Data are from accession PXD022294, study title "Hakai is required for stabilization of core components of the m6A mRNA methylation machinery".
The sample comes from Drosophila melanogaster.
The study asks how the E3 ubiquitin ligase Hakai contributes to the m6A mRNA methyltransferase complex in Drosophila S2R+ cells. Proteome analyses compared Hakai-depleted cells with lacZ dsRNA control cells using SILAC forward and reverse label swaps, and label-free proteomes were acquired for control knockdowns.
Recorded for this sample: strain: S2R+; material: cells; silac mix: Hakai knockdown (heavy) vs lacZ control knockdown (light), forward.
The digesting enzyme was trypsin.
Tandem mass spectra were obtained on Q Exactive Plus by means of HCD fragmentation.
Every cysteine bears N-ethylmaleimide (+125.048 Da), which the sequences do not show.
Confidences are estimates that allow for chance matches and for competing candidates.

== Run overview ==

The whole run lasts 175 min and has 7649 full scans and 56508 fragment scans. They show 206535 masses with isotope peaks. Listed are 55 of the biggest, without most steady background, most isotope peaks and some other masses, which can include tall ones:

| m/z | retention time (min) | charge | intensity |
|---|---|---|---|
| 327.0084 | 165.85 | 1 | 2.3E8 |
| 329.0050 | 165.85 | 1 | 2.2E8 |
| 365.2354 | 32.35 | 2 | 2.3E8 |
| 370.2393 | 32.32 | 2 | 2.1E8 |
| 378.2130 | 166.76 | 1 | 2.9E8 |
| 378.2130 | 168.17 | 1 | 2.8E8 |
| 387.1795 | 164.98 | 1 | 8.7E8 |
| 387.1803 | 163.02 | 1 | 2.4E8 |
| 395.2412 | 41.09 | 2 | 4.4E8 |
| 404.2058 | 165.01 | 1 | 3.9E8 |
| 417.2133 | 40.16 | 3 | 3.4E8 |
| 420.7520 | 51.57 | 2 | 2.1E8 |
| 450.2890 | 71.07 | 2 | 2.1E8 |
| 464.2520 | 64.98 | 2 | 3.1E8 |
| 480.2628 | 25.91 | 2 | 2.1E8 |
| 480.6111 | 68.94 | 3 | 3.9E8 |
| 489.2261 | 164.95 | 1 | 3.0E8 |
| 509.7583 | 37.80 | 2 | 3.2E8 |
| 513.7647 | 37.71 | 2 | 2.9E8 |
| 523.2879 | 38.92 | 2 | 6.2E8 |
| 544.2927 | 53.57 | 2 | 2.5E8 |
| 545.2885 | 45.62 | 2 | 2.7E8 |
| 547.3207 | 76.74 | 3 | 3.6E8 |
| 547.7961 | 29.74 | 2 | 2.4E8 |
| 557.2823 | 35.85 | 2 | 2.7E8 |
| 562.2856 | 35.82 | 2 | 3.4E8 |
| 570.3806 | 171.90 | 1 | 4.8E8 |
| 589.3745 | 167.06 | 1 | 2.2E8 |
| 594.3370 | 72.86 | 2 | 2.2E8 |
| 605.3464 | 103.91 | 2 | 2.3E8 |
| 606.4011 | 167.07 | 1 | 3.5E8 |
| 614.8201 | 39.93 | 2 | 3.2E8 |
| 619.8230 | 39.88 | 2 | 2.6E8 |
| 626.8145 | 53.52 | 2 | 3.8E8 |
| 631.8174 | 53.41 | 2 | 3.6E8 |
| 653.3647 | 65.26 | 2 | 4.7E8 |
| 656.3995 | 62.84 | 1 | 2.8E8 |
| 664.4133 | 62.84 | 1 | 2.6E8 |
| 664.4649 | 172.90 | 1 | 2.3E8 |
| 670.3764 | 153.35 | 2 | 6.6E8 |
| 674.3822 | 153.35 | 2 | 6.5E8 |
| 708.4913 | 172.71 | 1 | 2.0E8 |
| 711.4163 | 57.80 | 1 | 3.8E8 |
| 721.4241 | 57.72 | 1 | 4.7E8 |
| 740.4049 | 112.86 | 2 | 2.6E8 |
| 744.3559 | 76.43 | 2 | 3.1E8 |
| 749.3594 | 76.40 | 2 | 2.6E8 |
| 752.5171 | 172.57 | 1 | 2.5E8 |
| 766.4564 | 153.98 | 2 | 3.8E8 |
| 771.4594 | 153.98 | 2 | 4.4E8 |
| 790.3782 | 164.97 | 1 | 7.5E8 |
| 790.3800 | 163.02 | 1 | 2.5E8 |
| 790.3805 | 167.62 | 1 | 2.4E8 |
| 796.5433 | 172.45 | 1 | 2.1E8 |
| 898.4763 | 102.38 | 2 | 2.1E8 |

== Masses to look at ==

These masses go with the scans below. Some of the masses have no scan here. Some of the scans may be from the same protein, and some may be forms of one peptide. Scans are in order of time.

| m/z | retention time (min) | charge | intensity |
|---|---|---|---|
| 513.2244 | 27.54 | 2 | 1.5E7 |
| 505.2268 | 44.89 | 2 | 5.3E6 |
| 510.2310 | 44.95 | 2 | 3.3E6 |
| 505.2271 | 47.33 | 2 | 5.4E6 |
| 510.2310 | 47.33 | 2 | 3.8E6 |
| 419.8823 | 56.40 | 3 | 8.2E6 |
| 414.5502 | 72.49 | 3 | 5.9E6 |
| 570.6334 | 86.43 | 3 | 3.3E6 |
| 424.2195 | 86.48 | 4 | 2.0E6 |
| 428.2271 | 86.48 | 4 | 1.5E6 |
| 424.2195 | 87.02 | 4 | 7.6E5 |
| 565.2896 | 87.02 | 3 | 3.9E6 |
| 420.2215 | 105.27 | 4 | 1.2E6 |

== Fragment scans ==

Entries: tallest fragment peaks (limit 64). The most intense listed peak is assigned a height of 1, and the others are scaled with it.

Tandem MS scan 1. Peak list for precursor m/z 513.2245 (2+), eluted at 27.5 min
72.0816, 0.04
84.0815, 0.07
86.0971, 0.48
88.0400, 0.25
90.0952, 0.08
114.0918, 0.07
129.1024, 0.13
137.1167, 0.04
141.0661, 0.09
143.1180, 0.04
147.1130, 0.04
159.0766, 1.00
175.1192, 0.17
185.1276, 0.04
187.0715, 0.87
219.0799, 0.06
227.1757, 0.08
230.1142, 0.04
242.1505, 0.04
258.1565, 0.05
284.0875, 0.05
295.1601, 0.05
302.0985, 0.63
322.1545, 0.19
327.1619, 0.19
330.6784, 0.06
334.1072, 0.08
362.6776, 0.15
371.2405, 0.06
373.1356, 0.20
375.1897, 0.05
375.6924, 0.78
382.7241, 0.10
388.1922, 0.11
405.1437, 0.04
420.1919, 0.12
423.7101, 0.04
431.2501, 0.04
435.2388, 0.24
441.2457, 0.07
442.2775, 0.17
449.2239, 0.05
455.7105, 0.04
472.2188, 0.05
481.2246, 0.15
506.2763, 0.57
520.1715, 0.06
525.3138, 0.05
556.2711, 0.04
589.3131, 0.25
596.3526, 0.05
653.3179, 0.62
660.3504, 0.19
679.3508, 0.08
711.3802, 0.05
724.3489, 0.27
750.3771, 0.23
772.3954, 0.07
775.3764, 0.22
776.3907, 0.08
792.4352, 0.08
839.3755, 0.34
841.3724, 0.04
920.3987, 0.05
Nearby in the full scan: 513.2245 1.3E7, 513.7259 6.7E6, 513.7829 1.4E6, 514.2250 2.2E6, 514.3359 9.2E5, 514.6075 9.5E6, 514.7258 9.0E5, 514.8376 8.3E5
Leading candidate: DADAM(+15.99)ALM(+15.99)R 99%
Assigned peaks: {"y1": 175.1192, "y2": 322.1545, "y3": 435.2388, "y4": 506.2763, "y5": 653.3179, "y5++": 327.1619, "y6": 724.3489, "y6++": 362.6776, "y7": 839.3755, "y7++": 420.1919, "y8++": 455.7105, "b2": 187.0715, "b3": 302.0985, "b4": 373.1356, "b5": 520.1715, "y2-CH4SO": 258.1565, "y3-CH4SO": 371.2405, "y4-CH4SO": 442.2775, "y5-CH4SO": 589.3131, "y5-CH4SO++": 295.1601, "y6-CH4SO": 660.3504, "y6-CH4SO++": 330.6784, "y7-CH4SO": 775.3764, "y7-CH4SO++": 388.1922, "y8-CH4SO++": 423.7101, "b3-H2O": 284.0875, "a1": 88.0400, "a2": 159.0766, "precursor-CH4SO++": 481.2246, "internal AL": 185.1276, "internal AM(+15.99)": 219.0799, "internal DAM(+15.99)": 334.1072, "internal ADAM(+15.99)": 405.1437, "imm(L/I)": 86.0971}

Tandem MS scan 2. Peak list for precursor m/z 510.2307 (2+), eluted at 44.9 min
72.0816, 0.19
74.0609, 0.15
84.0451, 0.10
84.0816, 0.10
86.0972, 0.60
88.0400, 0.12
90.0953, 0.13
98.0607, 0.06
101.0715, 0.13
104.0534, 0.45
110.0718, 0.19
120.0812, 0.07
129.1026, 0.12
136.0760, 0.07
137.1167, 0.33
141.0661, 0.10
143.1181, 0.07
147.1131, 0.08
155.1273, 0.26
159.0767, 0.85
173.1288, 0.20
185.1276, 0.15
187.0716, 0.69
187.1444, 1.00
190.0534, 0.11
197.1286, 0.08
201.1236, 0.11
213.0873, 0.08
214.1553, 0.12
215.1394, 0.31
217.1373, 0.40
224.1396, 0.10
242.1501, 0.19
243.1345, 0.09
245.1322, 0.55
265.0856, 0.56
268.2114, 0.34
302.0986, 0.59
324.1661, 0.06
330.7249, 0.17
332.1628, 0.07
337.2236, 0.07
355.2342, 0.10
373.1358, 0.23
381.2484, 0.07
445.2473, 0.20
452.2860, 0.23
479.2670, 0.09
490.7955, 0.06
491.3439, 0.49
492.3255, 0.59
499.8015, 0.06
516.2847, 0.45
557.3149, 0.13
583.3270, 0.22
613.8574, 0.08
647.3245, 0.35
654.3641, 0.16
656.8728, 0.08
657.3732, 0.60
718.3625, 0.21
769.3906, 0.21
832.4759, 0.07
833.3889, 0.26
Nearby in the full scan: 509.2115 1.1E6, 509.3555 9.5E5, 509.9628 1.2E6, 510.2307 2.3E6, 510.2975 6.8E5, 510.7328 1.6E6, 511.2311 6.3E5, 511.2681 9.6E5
Relative to scan 1, the neutral mass is about 5.99 Da lighter. Recurring here: that scan's b2, b3 and b4. Moved by the same mass, divided by the ion's charge: that scan's y5 to 647.3245, y5++ to 324.1661, y6 to 718.3625, y7 to 833.3889.
Leading candidate: DADAMALM(+15.99)R(+10.01) 99%
Assigned peaks: {"y1": 185.1276, "y2": 332.1628, "y3": 445.2473, "y4": 516.2847, "y5": 647.3245, "y5++": 324.1661, "y6": 718.3625, "y7": 833.3889, "b2": 187.0716, "b3": 302.0986, "b4": 373.1358, "y3-CH4SO": 381.2484, "y4-CH4SO": 452.2860, "y5-CH4SO": 583.3270, "y6-CH4SO": 654.3641, "y7-CH4SO": 769.3906, "a1": 88.0400, "a2": 159.0767, "imm(L/I)": 86.0972, "imm(M)": 104.0534}

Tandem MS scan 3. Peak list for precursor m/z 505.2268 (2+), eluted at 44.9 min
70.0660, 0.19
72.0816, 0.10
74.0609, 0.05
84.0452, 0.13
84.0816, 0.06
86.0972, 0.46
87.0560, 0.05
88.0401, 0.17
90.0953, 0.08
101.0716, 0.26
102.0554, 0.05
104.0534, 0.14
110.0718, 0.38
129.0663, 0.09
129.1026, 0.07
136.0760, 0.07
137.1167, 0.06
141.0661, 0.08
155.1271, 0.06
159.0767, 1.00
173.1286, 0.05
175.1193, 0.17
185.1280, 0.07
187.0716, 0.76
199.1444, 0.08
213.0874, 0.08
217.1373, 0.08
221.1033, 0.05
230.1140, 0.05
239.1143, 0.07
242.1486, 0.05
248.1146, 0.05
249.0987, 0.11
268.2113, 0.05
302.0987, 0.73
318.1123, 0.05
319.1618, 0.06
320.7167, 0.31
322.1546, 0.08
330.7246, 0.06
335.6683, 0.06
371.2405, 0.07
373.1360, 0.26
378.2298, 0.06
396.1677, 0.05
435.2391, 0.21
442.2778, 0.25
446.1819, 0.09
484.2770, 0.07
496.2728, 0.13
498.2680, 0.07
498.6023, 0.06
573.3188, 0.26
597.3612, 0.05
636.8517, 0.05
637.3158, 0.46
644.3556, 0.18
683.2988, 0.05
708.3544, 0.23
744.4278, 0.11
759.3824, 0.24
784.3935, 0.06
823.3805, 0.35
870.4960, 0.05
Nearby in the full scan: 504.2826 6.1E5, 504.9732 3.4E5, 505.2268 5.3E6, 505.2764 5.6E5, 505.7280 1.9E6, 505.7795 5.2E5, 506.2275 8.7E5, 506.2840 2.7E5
Compared with scan 1, this peptide measures about 16.00 Da lighter. Recurring here: scan 1's b2, b3, b4, y1, y2 and y3. Shifted by that mass, divided by the ion's charge: that scan's y5 to 637.3158, y5++ to 319.1618, y6 to 708.3544, y7 to 823.3805.
Leading candidate: DADAMALM(+15.99)R 99%
Assigned peaks: {"y1": 175.1193, "y2": 322.1546, "y3": 435.2391, "y5": 637.3158, "y5++": 319.1618, "y6": 708.3544, "y7": 823.3805, "b2": 187.0716, "b3": 302.0987, "b4": 373.1360, "y3-CH4SO": 371.2405, "y4-CH4SO": 442.2778, "y5-CH4SO": 573.3188, "y6-CH4SO": 644.3556, "y7-CH4SO": 759.3824, "a1": 88.0401, "a2": 159.0767, "internal AL": 185.1280, "internal DAM": 318.1123, "imm(L/I)": 86.0972, "imm(M)": 104.0534}

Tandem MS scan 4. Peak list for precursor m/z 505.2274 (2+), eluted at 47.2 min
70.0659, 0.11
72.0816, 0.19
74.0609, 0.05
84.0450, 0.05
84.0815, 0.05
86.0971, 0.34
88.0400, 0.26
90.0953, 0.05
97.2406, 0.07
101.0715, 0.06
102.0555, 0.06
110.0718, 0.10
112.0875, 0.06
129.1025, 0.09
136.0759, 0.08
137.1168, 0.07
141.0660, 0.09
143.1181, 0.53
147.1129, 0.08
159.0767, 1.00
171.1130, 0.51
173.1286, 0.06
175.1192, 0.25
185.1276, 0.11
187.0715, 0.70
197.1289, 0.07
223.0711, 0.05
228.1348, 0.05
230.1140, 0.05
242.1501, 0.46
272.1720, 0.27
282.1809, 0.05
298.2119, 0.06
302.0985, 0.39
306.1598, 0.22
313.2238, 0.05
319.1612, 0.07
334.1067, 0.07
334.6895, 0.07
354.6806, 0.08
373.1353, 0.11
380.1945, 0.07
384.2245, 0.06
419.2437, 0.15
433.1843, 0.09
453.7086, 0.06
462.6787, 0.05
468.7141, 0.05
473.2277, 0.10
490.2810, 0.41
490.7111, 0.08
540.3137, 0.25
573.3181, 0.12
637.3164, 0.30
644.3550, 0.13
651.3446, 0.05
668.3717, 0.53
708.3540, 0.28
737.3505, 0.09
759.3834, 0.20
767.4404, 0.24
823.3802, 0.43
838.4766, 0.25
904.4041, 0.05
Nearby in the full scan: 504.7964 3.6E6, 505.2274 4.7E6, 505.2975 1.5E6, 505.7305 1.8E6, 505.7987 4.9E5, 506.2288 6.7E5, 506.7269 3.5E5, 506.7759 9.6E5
Same precursor as scan 3, but 2 min later. A modification may sit on another residue here, which would move the fragments between the two sites. The peaks in common include scan 3's b2, b3, b4, y1, y5, y5++, y6 and y7.
Leading candidate: DADAM(+15.99)ALMR 99%
Assigned peaks: {"y1": 175.1192, "y2": 306.1598, "y3": 419.2437, "y4": 490.2810, "y5": 637.3164, "y5++": 319.1612, "y6": 708.3540, "y6++": 354.6806, "y7": 823.3802, "b2": 187.0715, "b3": 302.0985, "b4": 373.1353, "y5-CH4SO": 573.3181, "y6-CH4SO": 644.3550, "y7-CH4SO": 759.3834, "a1": 88.0400, "a2": 159.0767, "precursor-CH4SO++": 473.2277, "internal AL": 185.1276, "internal DAM(+15.99)": 334.1067, "imm(L/I)": 86.0971, "imm(R-NH3)": 112.0875}

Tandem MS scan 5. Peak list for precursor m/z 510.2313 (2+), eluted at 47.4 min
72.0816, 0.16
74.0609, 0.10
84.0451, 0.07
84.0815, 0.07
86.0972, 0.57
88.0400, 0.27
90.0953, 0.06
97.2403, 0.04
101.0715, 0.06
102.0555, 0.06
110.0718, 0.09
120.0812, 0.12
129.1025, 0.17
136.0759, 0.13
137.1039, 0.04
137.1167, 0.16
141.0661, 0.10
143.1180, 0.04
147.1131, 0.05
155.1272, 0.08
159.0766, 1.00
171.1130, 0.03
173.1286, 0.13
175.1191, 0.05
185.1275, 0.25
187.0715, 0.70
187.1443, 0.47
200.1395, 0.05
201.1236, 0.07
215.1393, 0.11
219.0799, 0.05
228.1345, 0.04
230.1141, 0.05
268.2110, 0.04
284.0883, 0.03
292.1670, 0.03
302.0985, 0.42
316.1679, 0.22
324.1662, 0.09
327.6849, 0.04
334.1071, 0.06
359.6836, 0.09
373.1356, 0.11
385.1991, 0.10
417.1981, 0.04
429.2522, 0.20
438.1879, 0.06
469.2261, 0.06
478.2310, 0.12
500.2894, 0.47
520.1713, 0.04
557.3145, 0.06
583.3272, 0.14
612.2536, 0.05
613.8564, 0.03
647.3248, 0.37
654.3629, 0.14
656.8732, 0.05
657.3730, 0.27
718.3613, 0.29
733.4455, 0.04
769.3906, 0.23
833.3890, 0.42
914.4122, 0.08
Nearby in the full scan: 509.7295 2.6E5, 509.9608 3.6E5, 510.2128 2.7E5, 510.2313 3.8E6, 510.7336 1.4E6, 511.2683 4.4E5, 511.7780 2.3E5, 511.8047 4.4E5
Same precursor as scan 2, but 2 min later. A modification may sit on another residue here, which would move the fragments between the two sites. Recurring here: scan 2's b2, b3, b4, y1, y5, y5++, y6 and y7.
Leading candidate: DADAM(+15.99)ALMR(+10.01) 99%
Assigned peaks: {"y1": 185.1275, "y2": 316.1679, "y3": 429.2522, "y4": 500.2894, "y5": 647.3248, "y5++": 324.1662, "y6": 718.3613, "y6++": 359.6836, "y7": 833.3890, "y7++": 417.1981, "b2": 187.0715, "b3": 302.0985, "b4": 373.1356, "b5": 520.1713, "y5-CH4SO": 583.3272, "y5-CH4SO++": 292.1670, "y6-CH4SO": 654.3629, "y6-CH4SO++": 327.6849, "y7-CH4SO": 769.3906, "y7-CH4SO++": 385.1991, "b3-H2O": 284.0883, "a1": 88.0400, "a2": 159.0766, "precursor-CH4SO++": 478.2310, "internal AM(+15.99)": 219.0799, "internal DAM(+15.99)": 334.1071, "imm(L/I)": 86.0972}

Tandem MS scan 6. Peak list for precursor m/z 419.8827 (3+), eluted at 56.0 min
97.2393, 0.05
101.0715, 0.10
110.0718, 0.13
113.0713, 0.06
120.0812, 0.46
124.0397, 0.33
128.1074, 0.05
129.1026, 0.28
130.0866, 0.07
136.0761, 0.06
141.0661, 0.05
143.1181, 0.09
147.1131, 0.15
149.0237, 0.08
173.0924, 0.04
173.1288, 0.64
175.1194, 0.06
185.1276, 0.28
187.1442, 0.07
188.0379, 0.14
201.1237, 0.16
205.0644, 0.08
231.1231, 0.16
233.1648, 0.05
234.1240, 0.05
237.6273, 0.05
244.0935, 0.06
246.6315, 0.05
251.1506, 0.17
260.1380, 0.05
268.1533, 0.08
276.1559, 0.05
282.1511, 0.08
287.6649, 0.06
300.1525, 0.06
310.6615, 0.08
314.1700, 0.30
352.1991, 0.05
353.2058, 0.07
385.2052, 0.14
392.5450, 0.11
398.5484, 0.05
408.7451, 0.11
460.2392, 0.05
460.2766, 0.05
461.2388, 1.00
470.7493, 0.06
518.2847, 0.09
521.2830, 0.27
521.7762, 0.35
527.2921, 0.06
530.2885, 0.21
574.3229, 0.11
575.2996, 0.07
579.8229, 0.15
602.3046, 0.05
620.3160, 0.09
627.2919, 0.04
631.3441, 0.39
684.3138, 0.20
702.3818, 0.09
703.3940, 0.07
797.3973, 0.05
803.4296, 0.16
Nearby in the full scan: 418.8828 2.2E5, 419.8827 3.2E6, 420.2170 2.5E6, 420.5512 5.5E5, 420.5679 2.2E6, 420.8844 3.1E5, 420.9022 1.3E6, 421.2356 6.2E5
Leading candidate: GM(+15.99)LHTAGLFER(+10.01) 99%
Assigned peaks: {"y1": 185.1276, "y2": 314.1700, "y3": 461.2388, "y3++": 231.1231, "y4": 574.3229, "y4++": 287.6649, "y5": 631.3441, "y6": 702.3818, "y7": 803.4296, "y8++": 470.7493, "y9++": 527.2921, "b2": 205.0644, "b6": 627.2919, "b7": 684.3138, "b8": 797.3973, "y9-H2O++": 518.2847, "b2-CH4SO": 141.0661, "b7-CH4SO": 620.3160, "precursor-CH4SO+++": 398.5484, "internal TA": 173.0924, "internal LH": 251.1506, "internal LHT": 352.1991, "imm(H)": 110.0718, "imm(F)": 120.0812}

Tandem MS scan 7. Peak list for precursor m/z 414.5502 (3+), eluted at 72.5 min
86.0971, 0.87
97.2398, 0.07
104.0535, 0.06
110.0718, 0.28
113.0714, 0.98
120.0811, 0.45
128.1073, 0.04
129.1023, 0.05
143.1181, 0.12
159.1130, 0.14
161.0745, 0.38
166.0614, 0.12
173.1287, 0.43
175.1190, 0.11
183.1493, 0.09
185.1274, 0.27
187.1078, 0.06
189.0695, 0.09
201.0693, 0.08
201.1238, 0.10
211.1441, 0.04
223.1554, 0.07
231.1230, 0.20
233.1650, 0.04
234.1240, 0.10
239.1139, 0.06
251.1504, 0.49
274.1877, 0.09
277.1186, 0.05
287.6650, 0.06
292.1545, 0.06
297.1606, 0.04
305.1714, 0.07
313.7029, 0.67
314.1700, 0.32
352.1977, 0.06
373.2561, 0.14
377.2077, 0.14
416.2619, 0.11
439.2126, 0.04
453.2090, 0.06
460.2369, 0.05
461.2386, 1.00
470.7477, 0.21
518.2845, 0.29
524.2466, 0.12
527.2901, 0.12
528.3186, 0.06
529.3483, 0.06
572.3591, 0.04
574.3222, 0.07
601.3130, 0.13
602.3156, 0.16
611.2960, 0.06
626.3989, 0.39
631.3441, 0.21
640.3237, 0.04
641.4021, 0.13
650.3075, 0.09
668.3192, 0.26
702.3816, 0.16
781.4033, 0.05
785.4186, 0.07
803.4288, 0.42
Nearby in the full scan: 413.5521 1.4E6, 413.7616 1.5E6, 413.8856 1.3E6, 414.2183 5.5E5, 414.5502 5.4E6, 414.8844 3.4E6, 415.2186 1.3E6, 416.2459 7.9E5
Against scan 6, the neutral mass is about 16.00 Da lighter. The peaks in common include scan 6's y3++, y4, y4++, y5, y6, y7, y8++ and y9++. Shifted by that mass: scan 6's b2 to 189.0695, b6 to 611.2960, b7 to 668.3192, b8 to 781.4033.
Leading candidate: GMLHTAGLFER(+10.01) 99%
Assigned peaks: {"y1": 185.1274, "y2": 314.1700, "y3": 461.2386, "y3++": 231.1230, "y4": 574.3222, "y4++": 287.6650, "y5": 631.3441, "y6": 702.3816, "y7": 803.4288, "y8++": 470.7477, "y9++": 527.2901, "b2": 189.0695, "b4": 439.2126, "b6": 611.2960, "b7": 668.3192, "b8": 781.4033, "y7-H2O": 785.4186, "y9-H2O++": 518.2845, "b7-H2O": 650.3075, "a2": 161.0745, "a7": 640.3237, "internal LH-CO": 223.1554, "internal HT": 239.1139, "internal LH": 251.1504, "internal FE": 277.1186, "internal LHT": 352.1977, "imm(L/I)": 86.0971, "imm(M)": 104.0535, "imm(H)": 110.0718, "imm(F)": 120.0811}

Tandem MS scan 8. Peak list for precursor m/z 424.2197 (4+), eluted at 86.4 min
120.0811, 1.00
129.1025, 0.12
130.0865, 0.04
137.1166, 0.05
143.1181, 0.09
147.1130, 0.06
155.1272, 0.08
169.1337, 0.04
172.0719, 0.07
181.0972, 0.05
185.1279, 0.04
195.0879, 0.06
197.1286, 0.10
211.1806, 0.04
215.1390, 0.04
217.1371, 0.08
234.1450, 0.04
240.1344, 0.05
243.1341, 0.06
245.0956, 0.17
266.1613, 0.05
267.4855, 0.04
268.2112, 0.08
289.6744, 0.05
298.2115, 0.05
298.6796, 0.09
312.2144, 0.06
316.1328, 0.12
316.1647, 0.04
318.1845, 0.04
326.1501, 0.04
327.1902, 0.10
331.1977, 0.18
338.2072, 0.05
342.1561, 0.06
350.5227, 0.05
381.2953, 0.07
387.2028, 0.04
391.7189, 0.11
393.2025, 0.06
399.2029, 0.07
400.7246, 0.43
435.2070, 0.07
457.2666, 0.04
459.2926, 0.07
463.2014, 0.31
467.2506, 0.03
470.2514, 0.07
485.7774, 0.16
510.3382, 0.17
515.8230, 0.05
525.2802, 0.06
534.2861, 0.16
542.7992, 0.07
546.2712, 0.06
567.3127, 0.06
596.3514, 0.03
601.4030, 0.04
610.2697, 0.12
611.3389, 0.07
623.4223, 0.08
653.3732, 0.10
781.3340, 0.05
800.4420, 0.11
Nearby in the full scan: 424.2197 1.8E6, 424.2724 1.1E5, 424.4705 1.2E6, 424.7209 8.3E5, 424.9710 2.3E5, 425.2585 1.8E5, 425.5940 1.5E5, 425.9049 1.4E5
Leading candidate: M(+15.99)PAFFNGIFGHKPSK 99%
Assigned peaks: {"y1": 147.1130, "y2": 234.1450, "y3": 331.1977, "y4": 459.2926, "y5": 596.3514, "y5++": 298.6796, "y6": 653.3732, "y6++": 327.1902, "y7": 800.4420, "y7++": 400.7246, "y7+++": 267.4855, "y8++": 457.2666, "y9++": 485.7774, "y10++": 542.7992, "b2": 245.0956, "b3": 316.1328, "b4": 463.2014, "b5": 610.2697, "b7": 781.3340, "y1-H2O": 129.1025, "y1-NH3": 130.0865, "y5-H2O++": 289.6744, "y6-H2O++": 318.1845, "y7-H2O++": 391.7189, "y10-NH3++": 534.2861, "b2-CH4SO": 181.0972, "b4-CH4SO": 399.2029, "b5-CH4SO": 546.2712, "a4": 435.2070, "internal NG": 172.0719, "internal GH": 195.0879, "internal HK": 266.1613, "internal PAF": 316.1647, "internal FGH": 342.1561, "internal FGHK": 470.2514, "imm(F)": 120.0811}

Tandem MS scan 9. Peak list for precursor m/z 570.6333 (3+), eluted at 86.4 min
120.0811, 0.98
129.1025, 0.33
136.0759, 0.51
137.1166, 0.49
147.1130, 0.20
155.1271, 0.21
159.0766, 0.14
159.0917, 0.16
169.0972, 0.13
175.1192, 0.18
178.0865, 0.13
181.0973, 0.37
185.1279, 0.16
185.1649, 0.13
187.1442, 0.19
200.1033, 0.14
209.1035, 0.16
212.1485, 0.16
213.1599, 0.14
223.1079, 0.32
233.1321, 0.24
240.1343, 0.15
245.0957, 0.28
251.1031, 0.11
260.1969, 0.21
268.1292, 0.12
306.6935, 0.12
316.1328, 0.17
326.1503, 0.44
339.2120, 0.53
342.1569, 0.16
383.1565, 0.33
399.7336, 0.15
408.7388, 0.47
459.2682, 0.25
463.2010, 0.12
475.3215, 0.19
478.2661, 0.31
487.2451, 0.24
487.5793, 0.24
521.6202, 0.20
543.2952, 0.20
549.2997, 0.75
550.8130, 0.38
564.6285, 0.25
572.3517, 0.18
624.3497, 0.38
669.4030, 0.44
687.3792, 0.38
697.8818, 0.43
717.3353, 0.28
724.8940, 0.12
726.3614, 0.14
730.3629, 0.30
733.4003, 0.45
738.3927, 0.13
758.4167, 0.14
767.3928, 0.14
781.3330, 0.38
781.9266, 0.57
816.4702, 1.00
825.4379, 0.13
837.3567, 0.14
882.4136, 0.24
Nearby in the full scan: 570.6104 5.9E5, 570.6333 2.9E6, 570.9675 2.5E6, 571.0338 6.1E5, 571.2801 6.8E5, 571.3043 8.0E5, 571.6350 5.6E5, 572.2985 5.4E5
Relative to scan 8, this peptide measures about 16.03 Da heavier. Recurring here: scan 8's b2, b3, b4 and b7. Shifted by that mass, divided by the ion's charge: scan 8's y4 to 475.3215, y5++ to 306.6935, y6 to 669.4030, y7 to 816.4702, y7++ to 408.7388.
Leading candidate: M(+15.99)PAFFNGIFGHK(+8.01)PSK(+8.01) 99%
Assigned peaks: {"y1": 155.1271, "y3": 339.2120, "y4": 475.3215, "y5++": 306.6935, "y6": 669.4030, "y7": 816.4702, "y7++": 408.7388, "y10++": 550.8130, "y11++": 624.3497, "y12++": 697.8818, "y13++": 733.4003, "y14++": 781.9266, "y14+++": 521.6202, "b2": 245.0957, "b3": 316.1328, "b4": 463.2010, "b7": 781.3330, "y1-H2O": 137.1166, "y7-H2O++": 399.7336, "y13-NH3++": 724.8940, "b2-CH4SO": 181.0973, "b7-CH4SO": 717.3353, "b13-NH3++": 726.3614, "precursor-CH4SO+++": 549.2997, "precursor-H2O+++": 564.6285, "internal PA": 169.0972, "internal FGH": 342.1569, "internal FGHK(+8.01)": 478.2661, "imm(F)": 120.0811}

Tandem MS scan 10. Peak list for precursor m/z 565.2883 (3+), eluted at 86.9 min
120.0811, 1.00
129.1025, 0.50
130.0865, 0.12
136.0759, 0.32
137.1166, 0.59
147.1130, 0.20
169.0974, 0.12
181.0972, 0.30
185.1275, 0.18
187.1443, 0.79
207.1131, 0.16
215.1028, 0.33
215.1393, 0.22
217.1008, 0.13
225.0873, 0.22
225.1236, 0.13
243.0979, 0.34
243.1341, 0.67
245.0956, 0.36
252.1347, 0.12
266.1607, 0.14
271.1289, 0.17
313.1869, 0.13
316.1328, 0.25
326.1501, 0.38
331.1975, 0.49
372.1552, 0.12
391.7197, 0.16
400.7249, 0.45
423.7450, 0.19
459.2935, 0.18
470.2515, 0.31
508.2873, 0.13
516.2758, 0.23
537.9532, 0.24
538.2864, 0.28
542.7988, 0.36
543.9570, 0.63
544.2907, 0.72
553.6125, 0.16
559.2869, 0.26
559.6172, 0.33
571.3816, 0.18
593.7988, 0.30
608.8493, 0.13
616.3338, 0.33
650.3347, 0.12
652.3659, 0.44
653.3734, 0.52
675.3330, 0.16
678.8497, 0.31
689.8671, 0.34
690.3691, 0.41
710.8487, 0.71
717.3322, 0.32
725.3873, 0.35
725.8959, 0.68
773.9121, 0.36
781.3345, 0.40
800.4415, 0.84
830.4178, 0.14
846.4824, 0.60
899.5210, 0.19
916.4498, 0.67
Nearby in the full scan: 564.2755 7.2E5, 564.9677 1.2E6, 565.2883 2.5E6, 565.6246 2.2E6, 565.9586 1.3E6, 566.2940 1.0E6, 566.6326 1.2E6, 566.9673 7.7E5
The same neutral mass as scan 8, in a different charge state and at about the same time. Shared peaks include that scan's b7, y1, y3, y4, y6, y7, y7++ and y10++.
Leading candidate: M(+15.99)PAFFNGIFGHKPSK 99%
Assigned peaks: {"y1": 147.1130, "y3": 331.1975, "y4": 459.2935, "y6": 653.3734, "y7": 800.4415, "y7++": 400.7249, "y10++": 542.7988, "y11++": 616.3338, "y12++": 689.8671, "y13++": 725.3873, "y14++": 773.9121, "y14+++": 516.2758, "b2": 245.0956, "b3": 316.1328, "b7": 781.3345, "y1-H2O": 129.1025, "y1-NH3": 130.0865, "y3-H2O": 313.1869, "y7-H2O++": 391.7197, "b2-CH4SO": 181.0972, "b3-CH4SO": 252.1347, "b7-CH4SO": 717.3322, "b8-CH4SO": 830.4178, "a2": 217.1008, "precursor-CH4SO+++": 543.9570, "precursor-H2O+++": 559.2869, "precursor-NH3+++": 559.6172, "internal FGHK": 470.2515, "imm(F)": 120.0811, "precursor-CH4SO+++ iso1": 544.2907, "y12++ iso1": 690.3691}

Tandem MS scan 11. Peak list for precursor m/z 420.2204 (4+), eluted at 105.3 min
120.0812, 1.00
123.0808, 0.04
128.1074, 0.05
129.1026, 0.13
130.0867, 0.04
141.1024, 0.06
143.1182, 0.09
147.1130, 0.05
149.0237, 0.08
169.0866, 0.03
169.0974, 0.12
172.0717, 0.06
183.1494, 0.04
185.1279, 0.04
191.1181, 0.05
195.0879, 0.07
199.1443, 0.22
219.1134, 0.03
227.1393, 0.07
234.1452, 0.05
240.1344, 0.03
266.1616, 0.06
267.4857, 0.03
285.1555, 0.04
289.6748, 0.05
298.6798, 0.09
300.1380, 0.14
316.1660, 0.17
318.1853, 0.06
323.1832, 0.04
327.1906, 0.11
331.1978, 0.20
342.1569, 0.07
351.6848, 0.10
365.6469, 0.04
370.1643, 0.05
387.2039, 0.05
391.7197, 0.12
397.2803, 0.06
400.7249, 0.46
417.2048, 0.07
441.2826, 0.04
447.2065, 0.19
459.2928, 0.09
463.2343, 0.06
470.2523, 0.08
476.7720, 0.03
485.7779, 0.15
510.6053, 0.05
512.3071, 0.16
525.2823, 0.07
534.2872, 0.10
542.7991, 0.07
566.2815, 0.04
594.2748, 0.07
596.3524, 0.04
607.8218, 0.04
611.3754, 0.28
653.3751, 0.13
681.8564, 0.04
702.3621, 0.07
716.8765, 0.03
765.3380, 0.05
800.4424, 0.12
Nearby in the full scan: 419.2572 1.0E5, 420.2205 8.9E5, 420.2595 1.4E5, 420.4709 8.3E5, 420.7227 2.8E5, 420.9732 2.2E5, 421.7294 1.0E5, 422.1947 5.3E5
Compared with scan 10, this peptide measures about 15.99 Da lighter. Shared peaks include scan 10's y1, y3, y4, y6, y7, y7++ and y10++. Shifted by that mass: that scan's b3 to 300.1380, b7 to 765.3380.
Leading candidate: MPAFFNGIFGHKPSK 99%
Assigned peaks: {"y1": 147.1130, "y2": 234.1452, "y3": 331.1978, "y4": 459.2928, "y5": 596.3524, "y5++": 298.6798, "y6": 653.3751, "y6++": 327.1906, "y7": 800.4424, "y7++": 400.7249, "y7+++": 267.4857, "y9++": 485.7779, "y10++": 542.7991, "b3": 300.1380, "b4": 447.2065, "b5": 594.2748, "b7": 765.3380, "y1-H2O": 129.1026, "y1-NH3": 130.0867, "y4-H2O": 441.2826, "y5-H2O++": 289.6748, "y6-H2O++": 318.1853, "y7-H2O++": 391.7197, "y9-H2O++": 476.7720, "y10-NH3++": 534.2872, "y11-NH3++": 607.8218, "y13-NH3++": 716.8765, "a5": 566.2815, "internal PA-CO": 141.1024, "internal PA": 169.0974, "internal NG": 172.0717, "internal AF-CO": 191.1181, "internal GH": 195.0879, "internal AF": 219.1134, "internal HK": 266.1616, "internal NGI": 285.1555, "internal PAF": 316.1660, "internal GHK": 323.1832, "internal FGH": 342.1569, "internal PAFF": 463.2343, "internal FGHK": 470.2523, "imm(F)": 120.0812}

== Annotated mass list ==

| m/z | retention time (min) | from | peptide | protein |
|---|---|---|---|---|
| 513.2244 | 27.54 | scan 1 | DADAM(+15.99)ALM(+15.99)R | LD05247p (Q7K2E1) |
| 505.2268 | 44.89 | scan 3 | DADAMALM(+15.99)R | LD05247p (Q7K2E1) |
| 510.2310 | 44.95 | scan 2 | DADAMALM(+15.99)R(+10.01) | LD05247p (Q7K2E1) |
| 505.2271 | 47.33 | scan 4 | DADAM(+15.99)ALMR | LD05247p (Q7K2E1) |
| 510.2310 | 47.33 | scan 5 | DADAM(+15.99)ALMR(+10.01) | LD05247p (Q7K2E1) |
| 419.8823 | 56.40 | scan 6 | GM(+15.99)LHTAGLFER(+10.01) | LD05247p (Q7K2E1) |
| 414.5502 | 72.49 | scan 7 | GMLHTAGLFER(+10.01) | LD05247p (Q7K2E1) |
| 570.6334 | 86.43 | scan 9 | M(+15.99)PAFFNGIFGHK(+8.01)PSK(+8.01) | LD05247p (Q7K2E1) |
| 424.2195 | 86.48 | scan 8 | M(+15.99)PAFFNGIFGHKPSK | LD05247p (Q7K2E1) |
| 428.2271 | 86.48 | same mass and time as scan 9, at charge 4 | M(+15.99)PAFFNGIFGHK(+8.01)PSK(+8.01) | LD05247p (Q7K2E1) |
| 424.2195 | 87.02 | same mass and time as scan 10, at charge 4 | M(+15.99)PAFFNGIFGHKPSK | LD05247p (Q7K2E1) |
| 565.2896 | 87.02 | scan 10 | M(+15.99)PAFFNGIFGHKPSK | LD05247p (Q7K2E1) |
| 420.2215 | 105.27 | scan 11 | MPAFFNGIFGHKPSK | LD05247p (Q7K2E1) |

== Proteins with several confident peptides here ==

- Scans 1, 2, 3, 4, 5, 6, 7, 8, 9, 10 and 11: 3 peptides of LD05247p (Dmel\CG8839, Q7K2E1). These scans cover residues 135-145, 153-161 and 230-244 of its 529 residues.